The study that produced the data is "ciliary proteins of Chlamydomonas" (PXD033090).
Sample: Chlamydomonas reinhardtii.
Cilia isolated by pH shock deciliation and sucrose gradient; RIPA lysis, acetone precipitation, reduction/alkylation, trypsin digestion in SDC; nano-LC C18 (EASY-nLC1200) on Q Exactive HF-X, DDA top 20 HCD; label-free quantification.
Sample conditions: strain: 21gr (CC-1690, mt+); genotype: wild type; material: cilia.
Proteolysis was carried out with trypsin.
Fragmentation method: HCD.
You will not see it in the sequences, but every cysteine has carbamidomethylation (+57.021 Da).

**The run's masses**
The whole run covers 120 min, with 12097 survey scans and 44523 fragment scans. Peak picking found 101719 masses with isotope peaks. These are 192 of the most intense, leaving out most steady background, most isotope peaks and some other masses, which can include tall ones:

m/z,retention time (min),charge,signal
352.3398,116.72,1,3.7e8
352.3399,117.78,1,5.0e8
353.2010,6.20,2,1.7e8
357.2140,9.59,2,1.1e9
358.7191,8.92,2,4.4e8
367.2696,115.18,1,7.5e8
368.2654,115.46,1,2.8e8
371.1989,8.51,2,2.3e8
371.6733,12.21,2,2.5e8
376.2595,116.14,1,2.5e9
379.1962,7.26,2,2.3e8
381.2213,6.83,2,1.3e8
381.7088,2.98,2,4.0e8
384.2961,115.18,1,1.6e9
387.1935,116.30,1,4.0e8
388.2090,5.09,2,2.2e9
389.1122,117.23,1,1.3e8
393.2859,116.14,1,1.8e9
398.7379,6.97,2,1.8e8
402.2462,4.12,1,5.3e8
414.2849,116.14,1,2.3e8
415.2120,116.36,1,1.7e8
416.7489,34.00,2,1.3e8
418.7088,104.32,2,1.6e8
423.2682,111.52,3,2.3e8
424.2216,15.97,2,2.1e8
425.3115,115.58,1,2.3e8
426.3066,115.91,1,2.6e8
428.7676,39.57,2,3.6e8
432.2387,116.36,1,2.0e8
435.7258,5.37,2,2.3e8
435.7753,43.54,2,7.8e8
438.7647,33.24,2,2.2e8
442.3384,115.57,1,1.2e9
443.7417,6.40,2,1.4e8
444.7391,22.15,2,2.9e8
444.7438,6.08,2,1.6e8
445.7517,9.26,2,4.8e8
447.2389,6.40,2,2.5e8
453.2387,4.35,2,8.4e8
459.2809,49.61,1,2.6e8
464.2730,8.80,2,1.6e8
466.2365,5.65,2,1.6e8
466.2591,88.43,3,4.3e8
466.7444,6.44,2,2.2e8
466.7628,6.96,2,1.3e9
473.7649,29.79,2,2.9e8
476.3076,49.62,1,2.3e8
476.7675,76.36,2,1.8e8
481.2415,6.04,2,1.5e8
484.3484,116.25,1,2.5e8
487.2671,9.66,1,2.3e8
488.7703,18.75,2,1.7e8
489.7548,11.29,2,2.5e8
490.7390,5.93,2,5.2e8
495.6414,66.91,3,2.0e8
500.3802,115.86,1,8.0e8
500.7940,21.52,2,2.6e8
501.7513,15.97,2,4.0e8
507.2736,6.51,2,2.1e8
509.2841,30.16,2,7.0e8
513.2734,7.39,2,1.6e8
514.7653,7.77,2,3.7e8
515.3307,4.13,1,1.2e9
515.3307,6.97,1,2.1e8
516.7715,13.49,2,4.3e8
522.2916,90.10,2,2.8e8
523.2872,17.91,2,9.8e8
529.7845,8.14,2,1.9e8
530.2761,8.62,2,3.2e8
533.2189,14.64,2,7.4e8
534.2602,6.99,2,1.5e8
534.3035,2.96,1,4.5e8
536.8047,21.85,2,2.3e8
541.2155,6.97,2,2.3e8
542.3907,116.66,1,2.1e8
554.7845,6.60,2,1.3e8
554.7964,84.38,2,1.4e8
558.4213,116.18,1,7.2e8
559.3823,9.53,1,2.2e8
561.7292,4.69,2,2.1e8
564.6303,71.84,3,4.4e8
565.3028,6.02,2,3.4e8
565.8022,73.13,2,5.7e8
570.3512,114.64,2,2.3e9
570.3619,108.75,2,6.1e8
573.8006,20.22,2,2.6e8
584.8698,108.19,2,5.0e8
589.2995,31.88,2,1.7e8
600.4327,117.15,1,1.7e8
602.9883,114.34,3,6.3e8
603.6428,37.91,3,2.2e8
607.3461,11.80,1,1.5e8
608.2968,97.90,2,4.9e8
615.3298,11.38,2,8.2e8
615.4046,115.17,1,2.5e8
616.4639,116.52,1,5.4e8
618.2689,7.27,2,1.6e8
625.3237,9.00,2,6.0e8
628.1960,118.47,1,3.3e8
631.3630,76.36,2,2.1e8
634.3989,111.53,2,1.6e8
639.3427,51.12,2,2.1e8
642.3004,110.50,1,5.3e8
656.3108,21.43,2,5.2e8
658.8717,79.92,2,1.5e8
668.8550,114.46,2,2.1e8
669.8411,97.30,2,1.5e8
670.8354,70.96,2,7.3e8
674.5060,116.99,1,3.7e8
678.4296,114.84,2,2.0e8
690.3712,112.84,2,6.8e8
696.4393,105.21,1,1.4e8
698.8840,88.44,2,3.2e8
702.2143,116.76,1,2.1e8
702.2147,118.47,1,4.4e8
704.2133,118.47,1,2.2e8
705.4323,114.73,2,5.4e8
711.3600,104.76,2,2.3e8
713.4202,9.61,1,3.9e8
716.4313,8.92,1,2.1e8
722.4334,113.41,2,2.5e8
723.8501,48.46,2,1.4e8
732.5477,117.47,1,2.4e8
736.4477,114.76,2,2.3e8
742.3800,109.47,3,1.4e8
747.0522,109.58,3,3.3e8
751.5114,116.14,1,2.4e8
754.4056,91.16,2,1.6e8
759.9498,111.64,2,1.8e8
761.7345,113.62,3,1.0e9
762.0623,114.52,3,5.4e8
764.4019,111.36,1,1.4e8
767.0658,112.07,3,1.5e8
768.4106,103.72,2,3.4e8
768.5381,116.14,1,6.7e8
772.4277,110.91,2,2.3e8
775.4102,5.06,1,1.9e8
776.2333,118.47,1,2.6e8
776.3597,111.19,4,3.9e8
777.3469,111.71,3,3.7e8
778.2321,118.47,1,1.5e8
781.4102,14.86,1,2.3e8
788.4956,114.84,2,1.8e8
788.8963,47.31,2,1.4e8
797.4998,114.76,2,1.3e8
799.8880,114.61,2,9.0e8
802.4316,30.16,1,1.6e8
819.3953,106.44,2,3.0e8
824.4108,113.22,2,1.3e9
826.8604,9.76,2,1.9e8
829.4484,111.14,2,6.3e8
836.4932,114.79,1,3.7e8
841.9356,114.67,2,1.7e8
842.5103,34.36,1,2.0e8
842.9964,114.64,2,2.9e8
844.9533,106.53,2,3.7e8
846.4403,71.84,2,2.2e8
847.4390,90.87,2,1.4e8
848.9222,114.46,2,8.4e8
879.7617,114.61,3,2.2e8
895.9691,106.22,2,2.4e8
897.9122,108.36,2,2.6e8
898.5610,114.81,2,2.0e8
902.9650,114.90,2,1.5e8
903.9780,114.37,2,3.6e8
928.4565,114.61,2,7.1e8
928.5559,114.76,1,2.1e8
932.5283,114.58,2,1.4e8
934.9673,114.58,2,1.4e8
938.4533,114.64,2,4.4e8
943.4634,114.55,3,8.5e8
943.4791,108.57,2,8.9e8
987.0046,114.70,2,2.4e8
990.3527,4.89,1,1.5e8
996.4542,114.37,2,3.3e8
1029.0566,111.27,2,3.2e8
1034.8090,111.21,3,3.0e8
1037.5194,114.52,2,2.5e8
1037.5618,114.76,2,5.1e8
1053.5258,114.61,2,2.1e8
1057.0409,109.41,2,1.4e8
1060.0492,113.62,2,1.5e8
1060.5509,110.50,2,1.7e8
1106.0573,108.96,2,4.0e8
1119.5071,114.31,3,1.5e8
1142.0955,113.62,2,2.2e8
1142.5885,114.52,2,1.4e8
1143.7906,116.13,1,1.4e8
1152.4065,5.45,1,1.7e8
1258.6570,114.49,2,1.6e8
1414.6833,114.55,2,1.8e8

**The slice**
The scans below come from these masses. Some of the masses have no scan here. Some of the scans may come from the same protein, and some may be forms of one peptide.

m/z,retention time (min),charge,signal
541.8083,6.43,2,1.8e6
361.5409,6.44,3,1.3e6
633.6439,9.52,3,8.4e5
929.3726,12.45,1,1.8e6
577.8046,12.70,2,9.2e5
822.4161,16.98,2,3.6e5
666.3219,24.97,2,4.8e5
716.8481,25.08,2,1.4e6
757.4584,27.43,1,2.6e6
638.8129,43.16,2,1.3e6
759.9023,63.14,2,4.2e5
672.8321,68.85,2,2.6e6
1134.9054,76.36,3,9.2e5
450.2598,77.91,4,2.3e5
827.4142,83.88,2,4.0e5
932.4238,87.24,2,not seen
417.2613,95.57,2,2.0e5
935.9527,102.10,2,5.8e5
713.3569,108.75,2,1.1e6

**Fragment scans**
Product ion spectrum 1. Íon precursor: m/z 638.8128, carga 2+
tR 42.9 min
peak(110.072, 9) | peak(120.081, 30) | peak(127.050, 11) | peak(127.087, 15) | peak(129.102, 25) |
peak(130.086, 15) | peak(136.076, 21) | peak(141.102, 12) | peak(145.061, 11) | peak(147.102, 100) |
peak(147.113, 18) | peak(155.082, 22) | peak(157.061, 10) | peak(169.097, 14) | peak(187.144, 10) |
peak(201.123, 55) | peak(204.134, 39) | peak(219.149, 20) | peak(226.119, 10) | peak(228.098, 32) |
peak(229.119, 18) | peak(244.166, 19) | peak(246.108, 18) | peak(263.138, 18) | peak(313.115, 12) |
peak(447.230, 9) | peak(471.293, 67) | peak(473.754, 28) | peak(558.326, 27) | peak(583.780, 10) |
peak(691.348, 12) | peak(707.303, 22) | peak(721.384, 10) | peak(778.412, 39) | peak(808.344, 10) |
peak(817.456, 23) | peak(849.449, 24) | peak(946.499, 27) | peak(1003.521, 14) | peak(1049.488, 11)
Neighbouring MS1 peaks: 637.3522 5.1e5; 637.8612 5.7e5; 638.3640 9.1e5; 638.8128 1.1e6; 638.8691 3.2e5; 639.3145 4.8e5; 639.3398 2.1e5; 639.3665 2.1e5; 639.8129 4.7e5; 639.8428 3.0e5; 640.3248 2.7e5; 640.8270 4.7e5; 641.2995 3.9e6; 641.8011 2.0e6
Candidates:
1. N[Deamidated]GTGPAGYSPGIGK, confident, 98%
Source protein: Chlorophyll a-b binding protein, chloroplastic (lhcb5, Q9FEK6)
Fragment assignments: 127.087 internal GP-CO, 129.102 y1-H2O, 130.086 y1-NH3, 136.076 Imm-Y, 141.102 internal PA-CO, 145.061 a2, 147.113 y1, 155.082 internal GP, 169.097 internal PA, 204.134 y2, 226.119 internal GPA, 246.108 a3, 313.115 b4-H2O, 471.293 y5, 473.754 y10(2+), 558.326 y6, 721.384 y7, 778.412 y8, 849.449 y9, 946.499 y10, 1003.521 y11

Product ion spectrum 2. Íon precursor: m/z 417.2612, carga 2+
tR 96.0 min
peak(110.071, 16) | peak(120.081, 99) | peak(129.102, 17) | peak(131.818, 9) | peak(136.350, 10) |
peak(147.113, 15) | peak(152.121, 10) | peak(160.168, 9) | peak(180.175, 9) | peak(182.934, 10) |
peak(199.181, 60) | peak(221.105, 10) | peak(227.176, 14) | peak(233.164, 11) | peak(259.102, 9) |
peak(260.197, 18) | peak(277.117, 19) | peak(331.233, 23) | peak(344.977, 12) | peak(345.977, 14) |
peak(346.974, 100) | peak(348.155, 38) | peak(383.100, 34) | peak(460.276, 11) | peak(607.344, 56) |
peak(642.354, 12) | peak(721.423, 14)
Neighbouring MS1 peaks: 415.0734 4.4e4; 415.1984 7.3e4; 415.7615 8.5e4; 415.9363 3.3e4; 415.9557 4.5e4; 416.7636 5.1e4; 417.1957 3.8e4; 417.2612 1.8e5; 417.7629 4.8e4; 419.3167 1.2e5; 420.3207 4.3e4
Candidates:
1. LLFEALK, confident, 99%
Source protein: Sedoheptulose-1,7-bisphosphatase, chloroplastic (CSBP, P46284)
Fragment assignments: 120.081 Imm-F, 129.102 y1-H2O, 147.113 y1, 199.181 a2, 227.176 b2, 260.197 y2, 277.117 internal FE, 331.233 y3, 348.155 internal FEA, 460.276 y4, 607.344 y5

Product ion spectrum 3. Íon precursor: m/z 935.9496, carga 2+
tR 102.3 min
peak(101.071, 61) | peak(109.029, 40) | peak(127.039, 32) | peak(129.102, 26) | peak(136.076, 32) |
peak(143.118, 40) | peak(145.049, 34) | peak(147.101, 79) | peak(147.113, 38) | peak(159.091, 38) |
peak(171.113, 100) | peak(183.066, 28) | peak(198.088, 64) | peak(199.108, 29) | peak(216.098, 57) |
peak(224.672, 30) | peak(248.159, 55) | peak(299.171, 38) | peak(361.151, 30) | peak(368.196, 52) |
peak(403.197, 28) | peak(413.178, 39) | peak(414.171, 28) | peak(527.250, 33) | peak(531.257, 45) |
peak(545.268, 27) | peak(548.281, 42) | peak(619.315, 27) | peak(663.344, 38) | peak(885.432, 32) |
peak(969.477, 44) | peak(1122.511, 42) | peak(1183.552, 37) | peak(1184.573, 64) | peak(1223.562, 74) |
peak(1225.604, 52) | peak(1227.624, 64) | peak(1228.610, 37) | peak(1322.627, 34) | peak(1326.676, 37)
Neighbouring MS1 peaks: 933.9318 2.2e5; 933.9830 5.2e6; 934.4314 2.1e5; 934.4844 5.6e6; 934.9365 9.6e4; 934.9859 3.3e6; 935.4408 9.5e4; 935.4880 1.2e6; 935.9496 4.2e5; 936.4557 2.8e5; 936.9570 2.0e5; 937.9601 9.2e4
Candidates:
1. AVQSYVTGEGPYANWTK, confident, 99%
Source protein: Chlorophyll a-b binding protein, chloroplastic (lhcb5, Q9FEK6)
Fragment assignments: 101.071 Imm-Q, 129.102 y1-H2O, 136.076 Imm-Y, 143.118 a2, 147.113 y1, 159.091 Imm-W, 171.113 b2, 248.159 y2, 299.171 b3, 368.196 b4-H2O, 531.257 b5-H2O, 548.281 y4, 619.315 y5, 1122.511 y10, 1223.562 y11, 1322.627 y12

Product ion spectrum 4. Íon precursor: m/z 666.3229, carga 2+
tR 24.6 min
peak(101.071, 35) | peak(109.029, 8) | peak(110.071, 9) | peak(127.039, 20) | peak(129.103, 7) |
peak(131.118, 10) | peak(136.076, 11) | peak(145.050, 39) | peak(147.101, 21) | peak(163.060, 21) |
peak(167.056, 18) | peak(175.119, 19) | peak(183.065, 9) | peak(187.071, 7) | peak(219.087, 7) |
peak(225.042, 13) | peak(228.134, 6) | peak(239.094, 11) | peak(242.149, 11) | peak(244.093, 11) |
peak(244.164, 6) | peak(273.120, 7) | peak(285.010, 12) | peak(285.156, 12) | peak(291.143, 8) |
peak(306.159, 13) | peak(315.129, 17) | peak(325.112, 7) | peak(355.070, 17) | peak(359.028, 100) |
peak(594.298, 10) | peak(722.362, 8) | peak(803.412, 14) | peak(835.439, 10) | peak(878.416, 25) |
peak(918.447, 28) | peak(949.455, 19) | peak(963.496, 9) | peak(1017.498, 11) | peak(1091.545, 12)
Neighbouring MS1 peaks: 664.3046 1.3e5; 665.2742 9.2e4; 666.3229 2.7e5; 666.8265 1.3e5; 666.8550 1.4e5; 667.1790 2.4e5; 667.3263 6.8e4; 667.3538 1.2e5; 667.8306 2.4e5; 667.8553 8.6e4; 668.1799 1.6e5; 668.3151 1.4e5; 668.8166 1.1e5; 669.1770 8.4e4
Candidates:
1. ADQVDQQQLMR, confident, 99%
Source protein: Uncharacterized protein (CHLRE_06g260950v5, A0A2K3DMQ6)
Fragment assignments: 101.071 Imm-Q, 175.119 y1, 187.071 b2, 306.159 y2, 315.129 b3, 803.412 y6, 918.447 y7

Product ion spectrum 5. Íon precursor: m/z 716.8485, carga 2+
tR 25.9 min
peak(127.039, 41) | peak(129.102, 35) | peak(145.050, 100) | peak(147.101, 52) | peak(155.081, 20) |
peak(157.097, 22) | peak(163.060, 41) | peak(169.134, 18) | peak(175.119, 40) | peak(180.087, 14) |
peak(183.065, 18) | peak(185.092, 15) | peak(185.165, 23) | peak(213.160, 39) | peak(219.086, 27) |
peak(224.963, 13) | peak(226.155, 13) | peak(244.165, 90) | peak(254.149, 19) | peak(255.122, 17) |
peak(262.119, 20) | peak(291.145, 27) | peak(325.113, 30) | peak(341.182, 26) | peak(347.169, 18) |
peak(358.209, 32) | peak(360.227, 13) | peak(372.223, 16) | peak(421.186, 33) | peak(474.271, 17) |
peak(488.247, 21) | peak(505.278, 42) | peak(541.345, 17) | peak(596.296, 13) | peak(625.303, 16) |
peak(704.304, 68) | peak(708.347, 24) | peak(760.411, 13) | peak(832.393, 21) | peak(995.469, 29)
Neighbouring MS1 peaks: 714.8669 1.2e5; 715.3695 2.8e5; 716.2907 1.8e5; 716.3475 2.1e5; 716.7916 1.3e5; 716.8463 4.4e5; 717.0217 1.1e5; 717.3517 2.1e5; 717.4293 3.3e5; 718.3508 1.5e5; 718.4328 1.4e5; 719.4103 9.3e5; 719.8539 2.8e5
Candidates:
1. SPGPVYKPADMDR, confident, 99%
Source protein: Uncharacterized protein (CHLRE_12g555378v5, A0A2K3D742)
Fragment assignments: 157.097 a2, 175.119 y1, 185.092 b2, 254.149 internal GPV, 421.186 y3, 596.296 y10(2+), 704.304 y6, 832.393 y7, 995.469 y8

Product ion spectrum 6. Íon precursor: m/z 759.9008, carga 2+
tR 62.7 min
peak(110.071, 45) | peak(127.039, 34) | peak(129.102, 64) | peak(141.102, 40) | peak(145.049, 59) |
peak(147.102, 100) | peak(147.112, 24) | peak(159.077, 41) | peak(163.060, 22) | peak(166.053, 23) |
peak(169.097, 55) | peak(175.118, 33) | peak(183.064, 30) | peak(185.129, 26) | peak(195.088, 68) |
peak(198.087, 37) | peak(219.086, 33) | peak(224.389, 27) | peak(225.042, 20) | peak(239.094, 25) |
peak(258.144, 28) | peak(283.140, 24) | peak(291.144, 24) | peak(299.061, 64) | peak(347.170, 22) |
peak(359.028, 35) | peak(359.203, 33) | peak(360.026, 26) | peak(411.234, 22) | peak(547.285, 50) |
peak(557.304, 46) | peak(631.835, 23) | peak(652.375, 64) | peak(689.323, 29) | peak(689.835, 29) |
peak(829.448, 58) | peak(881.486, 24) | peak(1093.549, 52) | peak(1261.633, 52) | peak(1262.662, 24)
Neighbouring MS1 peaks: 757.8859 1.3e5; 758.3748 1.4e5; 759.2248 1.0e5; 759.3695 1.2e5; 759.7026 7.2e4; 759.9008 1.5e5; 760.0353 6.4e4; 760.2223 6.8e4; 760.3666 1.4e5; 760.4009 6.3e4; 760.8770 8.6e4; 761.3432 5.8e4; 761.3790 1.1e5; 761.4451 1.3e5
Candidates:
1. SAVPAPDGTAPPVPSR, fairly confident, 90%
Source protein: Uncharacterized protein (CHLRE_01g049300v5, A0A2K3E7X6)
Fragment assignments: 159.077 b2, 175.118 y1, 258.144 b3, 359.203 y3, 547.285 y11(2+), 652.375 y6, 881.486 y9, 1093.549 y11

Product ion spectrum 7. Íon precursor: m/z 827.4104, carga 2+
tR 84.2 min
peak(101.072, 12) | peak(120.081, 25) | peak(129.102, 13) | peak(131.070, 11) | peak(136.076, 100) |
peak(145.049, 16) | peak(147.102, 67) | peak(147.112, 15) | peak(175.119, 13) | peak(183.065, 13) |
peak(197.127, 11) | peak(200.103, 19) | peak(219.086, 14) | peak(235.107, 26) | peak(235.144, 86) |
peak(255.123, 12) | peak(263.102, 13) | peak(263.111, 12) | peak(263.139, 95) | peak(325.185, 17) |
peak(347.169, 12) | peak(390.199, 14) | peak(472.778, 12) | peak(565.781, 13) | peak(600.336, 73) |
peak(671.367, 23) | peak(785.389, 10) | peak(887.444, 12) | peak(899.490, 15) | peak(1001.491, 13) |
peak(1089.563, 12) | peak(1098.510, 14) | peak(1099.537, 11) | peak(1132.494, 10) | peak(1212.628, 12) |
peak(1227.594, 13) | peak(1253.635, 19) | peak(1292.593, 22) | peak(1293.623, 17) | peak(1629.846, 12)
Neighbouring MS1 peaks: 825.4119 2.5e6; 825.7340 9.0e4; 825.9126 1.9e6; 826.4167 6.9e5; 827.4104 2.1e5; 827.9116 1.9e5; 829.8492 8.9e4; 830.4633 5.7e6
Candidates:
1. VYVGSFNSEAPINEK, confident, 99%
Source protein: Uncharacterized protein (CHLRE_06g260950v5, A0A2K3DMQ6)
Fragment assignments: 120.081 Imm-F, 129.102 y1-H2O, 136.076 Imm-Y, 147.112 y1, 235.107 internal SF, 235.144 a2, 263.139 b2, 325.185 internal PIN, 390.199 y3, 565.781 y10-H2O(2+), 600.336 y5, 671.367 y6, 887.444 y8, 1001.491 y9, 1292.593 y12

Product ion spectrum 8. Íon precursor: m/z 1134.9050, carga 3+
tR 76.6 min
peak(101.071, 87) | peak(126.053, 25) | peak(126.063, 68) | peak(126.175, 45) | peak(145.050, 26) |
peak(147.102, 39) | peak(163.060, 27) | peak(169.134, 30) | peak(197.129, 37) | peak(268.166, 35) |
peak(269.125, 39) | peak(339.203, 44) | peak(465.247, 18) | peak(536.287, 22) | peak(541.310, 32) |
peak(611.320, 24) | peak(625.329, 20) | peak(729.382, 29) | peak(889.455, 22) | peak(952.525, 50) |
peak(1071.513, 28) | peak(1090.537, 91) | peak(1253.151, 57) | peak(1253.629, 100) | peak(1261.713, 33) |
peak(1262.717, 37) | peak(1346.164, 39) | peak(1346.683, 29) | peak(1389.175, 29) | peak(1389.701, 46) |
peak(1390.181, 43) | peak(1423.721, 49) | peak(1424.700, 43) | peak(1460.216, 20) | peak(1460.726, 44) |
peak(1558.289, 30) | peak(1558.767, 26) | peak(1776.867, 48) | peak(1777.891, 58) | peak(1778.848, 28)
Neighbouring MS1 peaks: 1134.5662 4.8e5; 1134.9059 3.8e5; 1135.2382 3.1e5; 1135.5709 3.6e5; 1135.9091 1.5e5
Candidates:
1. ASQPVAASGQPEVSTSKPQQPLAAGEGESAPTAPR via the M+1 peak, fairly confident, 90%
Source protein: Uncharacterized protein (CHLRE_17g735250v5, A0A2K3CRB9)
Fragment assignments: 101.071 Imm-Q, 268.166 internal PVA, 269.125 b3-H2O, 339.203 internal QPL, 465.247 b5-H2O, 536.287 b6-H2O, 541.310 y5, 625.329 b7, 1071.513 y11, 1090.537 y22(2+), 1253.151 y25(2+), 1389.175 y28(2+), 1423.721 y15, 1424.700 y29(2+), 1460.216 y30(2+), 1460.726 y30(2+) iso1, 1558.289 y32(2+), 1776.867 y18

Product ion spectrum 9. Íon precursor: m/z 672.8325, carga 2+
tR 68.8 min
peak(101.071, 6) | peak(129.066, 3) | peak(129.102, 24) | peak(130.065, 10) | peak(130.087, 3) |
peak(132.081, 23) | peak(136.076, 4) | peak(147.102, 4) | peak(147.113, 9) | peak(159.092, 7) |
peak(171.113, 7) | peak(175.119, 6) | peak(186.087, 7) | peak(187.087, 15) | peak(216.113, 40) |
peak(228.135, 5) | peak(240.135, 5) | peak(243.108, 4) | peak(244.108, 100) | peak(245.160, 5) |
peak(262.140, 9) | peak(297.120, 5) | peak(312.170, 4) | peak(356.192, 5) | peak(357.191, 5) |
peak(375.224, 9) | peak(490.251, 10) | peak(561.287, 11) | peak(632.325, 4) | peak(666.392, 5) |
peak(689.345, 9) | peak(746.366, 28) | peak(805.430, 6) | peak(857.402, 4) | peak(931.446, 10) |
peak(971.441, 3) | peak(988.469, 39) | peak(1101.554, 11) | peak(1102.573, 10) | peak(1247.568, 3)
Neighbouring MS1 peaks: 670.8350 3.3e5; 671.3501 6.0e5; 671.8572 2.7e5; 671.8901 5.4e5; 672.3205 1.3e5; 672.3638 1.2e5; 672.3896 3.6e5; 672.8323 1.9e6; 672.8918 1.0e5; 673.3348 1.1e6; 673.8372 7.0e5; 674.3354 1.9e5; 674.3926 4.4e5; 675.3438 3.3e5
Candidates:
1. GWLGGQGGAADLDK, confident, 99%
Source protein: Chlorophyll a-b binding protein, chloroplastic (lhcb5, Q9FEK6)
Fragment assignments: 101.071 Imm-Q, 129.066 internal GA, 129.102 y1-H2O, 130.087 y1-NH3, 147.113 y1, 159.092 Imm-W, 171.113 internal LG, 186.087 internal GQ, 216.113 a2, 228.135 internal LGG, 243.108 internal GGQ, 244.108 b2, 262.140 y2, 356.192 internal LGGQ, 357.191 b3, 375.224 y3, 490.251 y4, 561.287 y5, 632.325 y6, 689.345 y7, 746.366 y8, 857.402 y9-NH3, 931.446 y10, 971.441 y11-NH3, 988.469 y11, 1101.554 y12

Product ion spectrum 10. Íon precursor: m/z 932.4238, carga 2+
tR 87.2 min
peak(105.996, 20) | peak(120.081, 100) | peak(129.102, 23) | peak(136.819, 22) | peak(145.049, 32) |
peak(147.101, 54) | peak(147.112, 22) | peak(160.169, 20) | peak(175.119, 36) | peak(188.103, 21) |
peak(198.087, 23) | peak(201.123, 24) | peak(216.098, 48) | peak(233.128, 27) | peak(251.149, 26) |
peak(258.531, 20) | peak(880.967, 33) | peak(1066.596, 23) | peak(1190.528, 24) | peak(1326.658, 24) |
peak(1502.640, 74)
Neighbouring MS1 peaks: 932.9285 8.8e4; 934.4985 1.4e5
Candidates: no confident match

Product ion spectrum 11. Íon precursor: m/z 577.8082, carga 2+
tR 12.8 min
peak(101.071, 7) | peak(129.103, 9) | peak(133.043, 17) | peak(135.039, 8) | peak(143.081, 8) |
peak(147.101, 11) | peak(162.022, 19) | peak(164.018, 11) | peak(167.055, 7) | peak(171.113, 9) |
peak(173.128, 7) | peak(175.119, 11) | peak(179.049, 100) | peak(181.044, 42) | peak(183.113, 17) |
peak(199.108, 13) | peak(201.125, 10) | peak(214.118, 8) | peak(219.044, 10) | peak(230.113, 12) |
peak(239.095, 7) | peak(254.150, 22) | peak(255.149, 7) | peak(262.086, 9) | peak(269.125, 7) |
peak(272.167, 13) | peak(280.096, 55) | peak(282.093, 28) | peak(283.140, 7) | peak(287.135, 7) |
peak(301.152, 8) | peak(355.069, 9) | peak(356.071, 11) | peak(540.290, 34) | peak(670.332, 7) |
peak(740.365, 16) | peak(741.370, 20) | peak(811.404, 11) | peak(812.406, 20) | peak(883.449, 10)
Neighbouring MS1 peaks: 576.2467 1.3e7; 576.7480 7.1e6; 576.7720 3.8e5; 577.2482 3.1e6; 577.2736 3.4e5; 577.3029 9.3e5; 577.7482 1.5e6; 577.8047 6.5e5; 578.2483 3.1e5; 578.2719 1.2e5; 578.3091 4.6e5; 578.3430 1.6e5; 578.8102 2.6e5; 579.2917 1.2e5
Candidates:
1. LSAAAAEPGNPR via the M+1 peak, fairly confident, 90%
Source protein: Uncharacterized protein (CHLRE_01g049300v5, A0A2K3E7X6)
Fragment assignments: 173.128 a2, 175.119 y1, 183.113 b2-H2O, 201.125 b2, 214.118 internal AAA, 230.113 internal SAA, 254.150 b3-H2O, 255.149 y2-NH3, 269.125 internal PGN, 272.167 y2, 301.152 internal SAAA, 540.290 y5, 740.365 y7, 741.370 y7 iso1, 811.404 y8, 812.406 y8 iso1

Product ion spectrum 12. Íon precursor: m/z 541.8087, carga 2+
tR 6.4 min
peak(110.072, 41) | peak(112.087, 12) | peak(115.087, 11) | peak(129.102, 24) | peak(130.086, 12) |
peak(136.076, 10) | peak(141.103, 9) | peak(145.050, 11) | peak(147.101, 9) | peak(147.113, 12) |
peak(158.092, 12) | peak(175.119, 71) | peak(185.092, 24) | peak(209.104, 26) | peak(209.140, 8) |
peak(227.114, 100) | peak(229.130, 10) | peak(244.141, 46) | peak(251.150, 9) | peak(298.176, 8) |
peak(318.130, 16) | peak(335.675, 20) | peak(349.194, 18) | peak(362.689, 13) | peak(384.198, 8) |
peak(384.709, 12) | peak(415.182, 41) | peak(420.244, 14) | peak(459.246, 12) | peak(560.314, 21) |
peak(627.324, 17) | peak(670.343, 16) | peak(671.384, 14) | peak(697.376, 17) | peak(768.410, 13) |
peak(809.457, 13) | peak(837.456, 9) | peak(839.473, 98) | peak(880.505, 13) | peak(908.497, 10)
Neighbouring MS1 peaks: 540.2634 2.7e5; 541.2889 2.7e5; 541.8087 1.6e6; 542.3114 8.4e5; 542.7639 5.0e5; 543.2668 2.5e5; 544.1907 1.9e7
Candidates:
1. SRPASAGPIAR, confident, 99%
Source protein: Uncharacterized protein (CHLRE_01g049300v5, A0A2K3E7X6)
Fragment assignments: 112.087 Imm-R-NH3, 158.092 y1-NH3, 175.119 y1, 227.114 b2-NH3, 229.130 y2-NH3, 244.141 b2, 362.689 b8(2+), 420.244 y9(2+), 627.324 b7, 671.384 y7, 837.456 b9, 839.473 y9, 880.505 a10, 908.497 b10

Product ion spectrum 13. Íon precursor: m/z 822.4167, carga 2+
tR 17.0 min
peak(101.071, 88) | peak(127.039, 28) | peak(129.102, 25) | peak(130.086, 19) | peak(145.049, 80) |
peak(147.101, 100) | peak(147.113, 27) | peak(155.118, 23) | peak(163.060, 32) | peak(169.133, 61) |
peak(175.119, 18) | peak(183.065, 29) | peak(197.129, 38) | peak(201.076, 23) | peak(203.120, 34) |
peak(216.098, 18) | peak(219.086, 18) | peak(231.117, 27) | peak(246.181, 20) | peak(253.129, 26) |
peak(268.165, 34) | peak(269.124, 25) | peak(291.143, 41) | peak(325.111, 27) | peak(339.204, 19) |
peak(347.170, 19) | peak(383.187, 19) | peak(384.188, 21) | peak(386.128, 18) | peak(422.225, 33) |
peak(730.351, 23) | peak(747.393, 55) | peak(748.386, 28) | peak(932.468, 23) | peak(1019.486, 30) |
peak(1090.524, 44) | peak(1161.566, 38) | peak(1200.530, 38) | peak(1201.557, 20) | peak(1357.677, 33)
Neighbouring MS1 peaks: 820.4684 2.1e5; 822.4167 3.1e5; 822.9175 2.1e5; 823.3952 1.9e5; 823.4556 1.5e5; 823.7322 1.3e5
Candidates:
1. ASQPVAASGQPEVSTSK, confident, 99%
Source protein: Uncharacterized protein (CHLRE_17g735250v5, A0A2K3CRB9)
Fragment assignments: 101.071 Imm-Q, 129.102 y1-H2O, 130.086 y1-NH3, 147.113 y1, 216.098 internal ASG, 268.165 internal PVA, 269.124 b3-H2O, 339.204 internal PVAA, 384.188 b4, 422.225 y4, 730.351 y7-NH3, 747.393 y7, 932.468 y9, 1019.486 y10, 1090.524 y11, 1161.566 y12, 1357.677 y14

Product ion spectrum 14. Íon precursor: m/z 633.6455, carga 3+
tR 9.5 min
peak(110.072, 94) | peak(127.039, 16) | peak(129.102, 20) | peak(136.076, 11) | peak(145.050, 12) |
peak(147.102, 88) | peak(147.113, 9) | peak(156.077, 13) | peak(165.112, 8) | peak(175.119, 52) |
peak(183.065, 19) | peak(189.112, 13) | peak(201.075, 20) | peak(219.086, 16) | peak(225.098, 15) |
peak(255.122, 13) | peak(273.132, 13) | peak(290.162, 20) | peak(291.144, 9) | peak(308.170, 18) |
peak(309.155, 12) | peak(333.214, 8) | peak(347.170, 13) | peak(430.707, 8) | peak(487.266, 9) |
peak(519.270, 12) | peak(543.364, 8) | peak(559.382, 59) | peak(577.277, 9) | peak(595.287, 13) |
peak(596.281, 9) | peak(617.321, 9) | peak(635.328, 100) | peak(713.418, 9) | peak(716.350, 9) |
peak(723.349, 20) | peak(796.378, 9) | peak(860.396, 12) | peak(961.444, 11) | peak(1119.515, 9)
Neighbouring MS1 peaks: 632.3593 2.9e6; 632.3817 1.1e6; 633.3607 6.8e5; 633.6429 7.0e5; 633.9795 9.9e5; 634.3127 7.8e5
Candidates:
1. GLHSAATAASATHQTSTMR, fairly confident, 90%
Source protein: Uncharacterized protein (CHLRE_01g049300v5, A0A2K3E7X6)
Fragment assignments: 110.072 Imm-H, 175.119 y1, 290.162 b3-H2O, 308.170 b3, 430.707 y7(2+), 519.270 b6-H2O, 577.277 y5-H2O, 595.287 y5, 723.349 y6, 796.378 y16(2+), 860.396 y7, 961.444 y8, 1119.515 y10

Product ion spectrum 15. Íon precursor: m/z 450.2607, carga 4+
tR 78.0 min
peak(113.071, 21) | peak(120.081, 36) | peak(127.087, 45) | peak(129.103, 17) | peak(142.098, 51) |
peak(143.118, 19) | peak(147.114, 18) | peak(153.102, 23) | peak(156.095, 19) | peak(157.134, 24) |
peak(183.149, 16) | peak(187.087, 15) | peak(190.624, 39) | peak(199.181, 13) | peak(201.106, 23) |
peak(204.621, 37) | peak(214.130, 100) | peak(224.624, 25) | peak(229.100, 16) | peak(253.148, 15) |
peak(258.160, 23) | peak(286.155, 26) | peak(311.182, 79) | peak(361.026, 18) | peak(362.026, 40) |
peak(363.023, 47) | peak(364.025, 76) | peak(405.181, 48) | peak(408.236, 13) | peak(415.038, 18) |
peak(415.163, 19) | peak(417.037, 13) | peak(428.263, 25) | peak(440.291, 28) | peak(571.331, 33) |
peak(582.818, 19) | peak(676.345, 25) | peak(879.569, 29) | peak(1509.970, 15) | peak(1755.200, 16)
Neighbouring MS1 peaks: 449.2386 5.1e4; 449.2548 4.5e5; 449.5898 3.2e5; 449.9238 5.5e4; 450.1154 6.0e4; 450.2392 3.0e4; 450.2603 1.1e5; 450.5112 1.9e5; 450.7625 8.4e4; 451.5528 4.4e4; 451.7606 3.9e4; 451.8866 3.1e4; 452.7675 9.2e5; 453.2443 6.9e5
Candidates:
1. RGPPPPMADPLLKPVGR, leaning, 80%
Source protein: Uncharacterized protein (CHLRE_17g735250v5, A0A2K3CRB9), if the peptide is right
Fragment assignments: 156.095 b3(2+), 204.621 b4(2+), 214.130 b2, 253.148 b5(2+), 311.182 b3, 408.236 b4, 415.163 internal PMAD, 428.263 y4, 440.291 y8(2+), 879.569 y8

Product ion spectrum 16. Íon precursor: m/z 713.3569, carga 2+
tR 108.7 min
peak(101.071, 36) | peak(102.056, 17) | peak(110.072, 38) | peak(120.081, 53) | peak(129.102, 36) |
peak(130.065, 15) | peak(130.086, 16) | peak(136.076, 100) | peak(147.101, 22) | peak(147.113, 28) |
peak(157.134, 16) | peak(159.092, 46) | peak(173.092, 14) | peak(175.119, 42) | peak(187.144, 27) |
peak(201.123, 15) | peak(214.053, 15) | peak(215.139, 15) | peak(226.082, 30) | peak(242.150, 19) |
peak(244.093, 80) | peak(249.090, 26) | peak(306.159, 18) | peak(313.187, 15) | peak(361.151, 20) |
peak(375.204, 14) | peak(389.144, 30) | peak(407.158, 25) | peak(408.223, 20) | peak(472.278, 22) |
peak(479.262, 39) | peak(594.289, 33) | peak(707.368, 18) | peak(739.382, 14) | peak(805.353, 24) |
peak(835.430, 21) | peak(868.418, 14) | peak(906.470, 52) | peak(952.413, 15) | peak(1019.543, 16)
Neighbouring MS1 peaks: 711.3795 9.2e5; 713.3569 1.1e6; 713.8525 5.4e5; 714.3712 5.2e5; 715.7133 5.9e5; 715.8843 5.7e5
Candidates:
1. ENYLAQIDAGGFK, confident, 99%
Source protein: Uncharacterized protein (CHLRE_06g260950v5, A0A2K3DMQ6)
Fragment assignments: 101.071 Imm-Q, 102.056 a1, 120.081 Imm-F, 129.102 y1-H2O, 130.086 y1-NH3, 136.076 Imm-Y, 147.113 y1, 226.082 b2-H2O, 242.150 internal QI, 244.093 b2, 313.187 internal LAQ, 389.144 b3-H2O, 407.158 b3, 408.223 y4, 479.262 y5, 594.289 y6, 707.368 y7, 835.430 y8, 906.470 y9, 1019.543 y10

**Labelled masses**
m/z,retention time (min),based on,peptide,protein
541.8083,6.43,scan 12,SRPASAGPIAR,Uncharacterized protein (A0A2K3E7X6)
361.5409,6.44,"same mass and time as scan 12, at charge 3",SRPASAGPIAR,Uncharacterized protein (A0A2K3E7X6)
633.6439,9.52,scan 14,GLHSAATAASATHQTSTMR,Uncharacterized protein (A0A2K3E7X6)
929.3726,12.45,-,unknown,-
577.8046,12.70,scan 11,LSAAAAEPGNPR via the M+1 peak,Uncharacterized protein (A0A2K3E7X6)
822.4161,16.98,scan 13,ASQPVAASGQPEVSTSK,Uncharacterized protein (A0A2K3CRB9)
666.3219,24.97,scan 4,ADQVDQQQLMR,Uncharacterized protein (A0A2K3DMQ6)
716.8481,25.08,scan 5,SPGPVYKPADMDR,Uncharacterized protein (A0A2K3D742)
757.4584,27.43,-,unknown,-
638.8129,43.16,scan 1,N[Deamidated]GTGPAGYSPGIGK,lhcb5
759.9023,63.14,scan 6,SAVPAPDGTAPPVPSR,Uncharacterized protein (A0A2K3E7X6)
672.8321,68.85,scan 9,GWLGGQGGAADLDK,lhcb5
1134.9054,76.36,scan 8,ASQPVAASGQPEVSTSKPQQPLAAGEGESAPTAPR via the M+1 peak,Uncharacterized protein (A0A2K3CRB9)
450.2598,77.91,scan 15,RGPPPPMADPLLKPVGR (uncertain),"Uncharacterized protein (A0A2K3CRB9), if the peptide is right"
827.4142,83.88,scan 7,VYVGSFNSEAPINEK,Uncharacterized protein (A0A2K3DMQ6)
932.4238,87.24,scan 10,unknown,-
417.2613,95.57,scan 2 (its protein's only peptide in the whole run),LLFEALK,CSBP (rests on one peptide)
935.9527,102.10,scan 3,AVQSYVTGEGPYANWTK,lhcb5
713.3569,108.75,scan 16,ENYLAQIDAGGFK,Uncharacterized protein (A0A2K3DMQ6)

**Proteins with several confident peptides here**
- Scans 1, 3 and 9: 3 peptides of Chlorophyll a-b binding protein, chloroplastic (lhcb5, Q9FEK6). These scans cover residues 38-51, 185-198 and 250-266 of its 289 residues.
- Scans 4, 7 and 16: 3 peptides of Uncharacterized protein (CHLRE_06g260950v5, A0A2K3DMQ6). These scans cover residues 81-93, 405-415 and 436-450 of its 590 residues.
- Scans 6, 11, 12 and 14: 4 peptides of Uncharacterized protein (CHLRE_01g049300v5, A0A2K3E7X6). These scans cover residues 15-26, 548-566, 641-656 and 774-784 of its 834 residues.
- Scans 8 and 13: 2 peptides of Uncharacterized protein (CHLRE_17g735250v5, A0A2K3CRB9). These scans cover residues 72-106 of its 203 residues. Scan 15 may belong here too.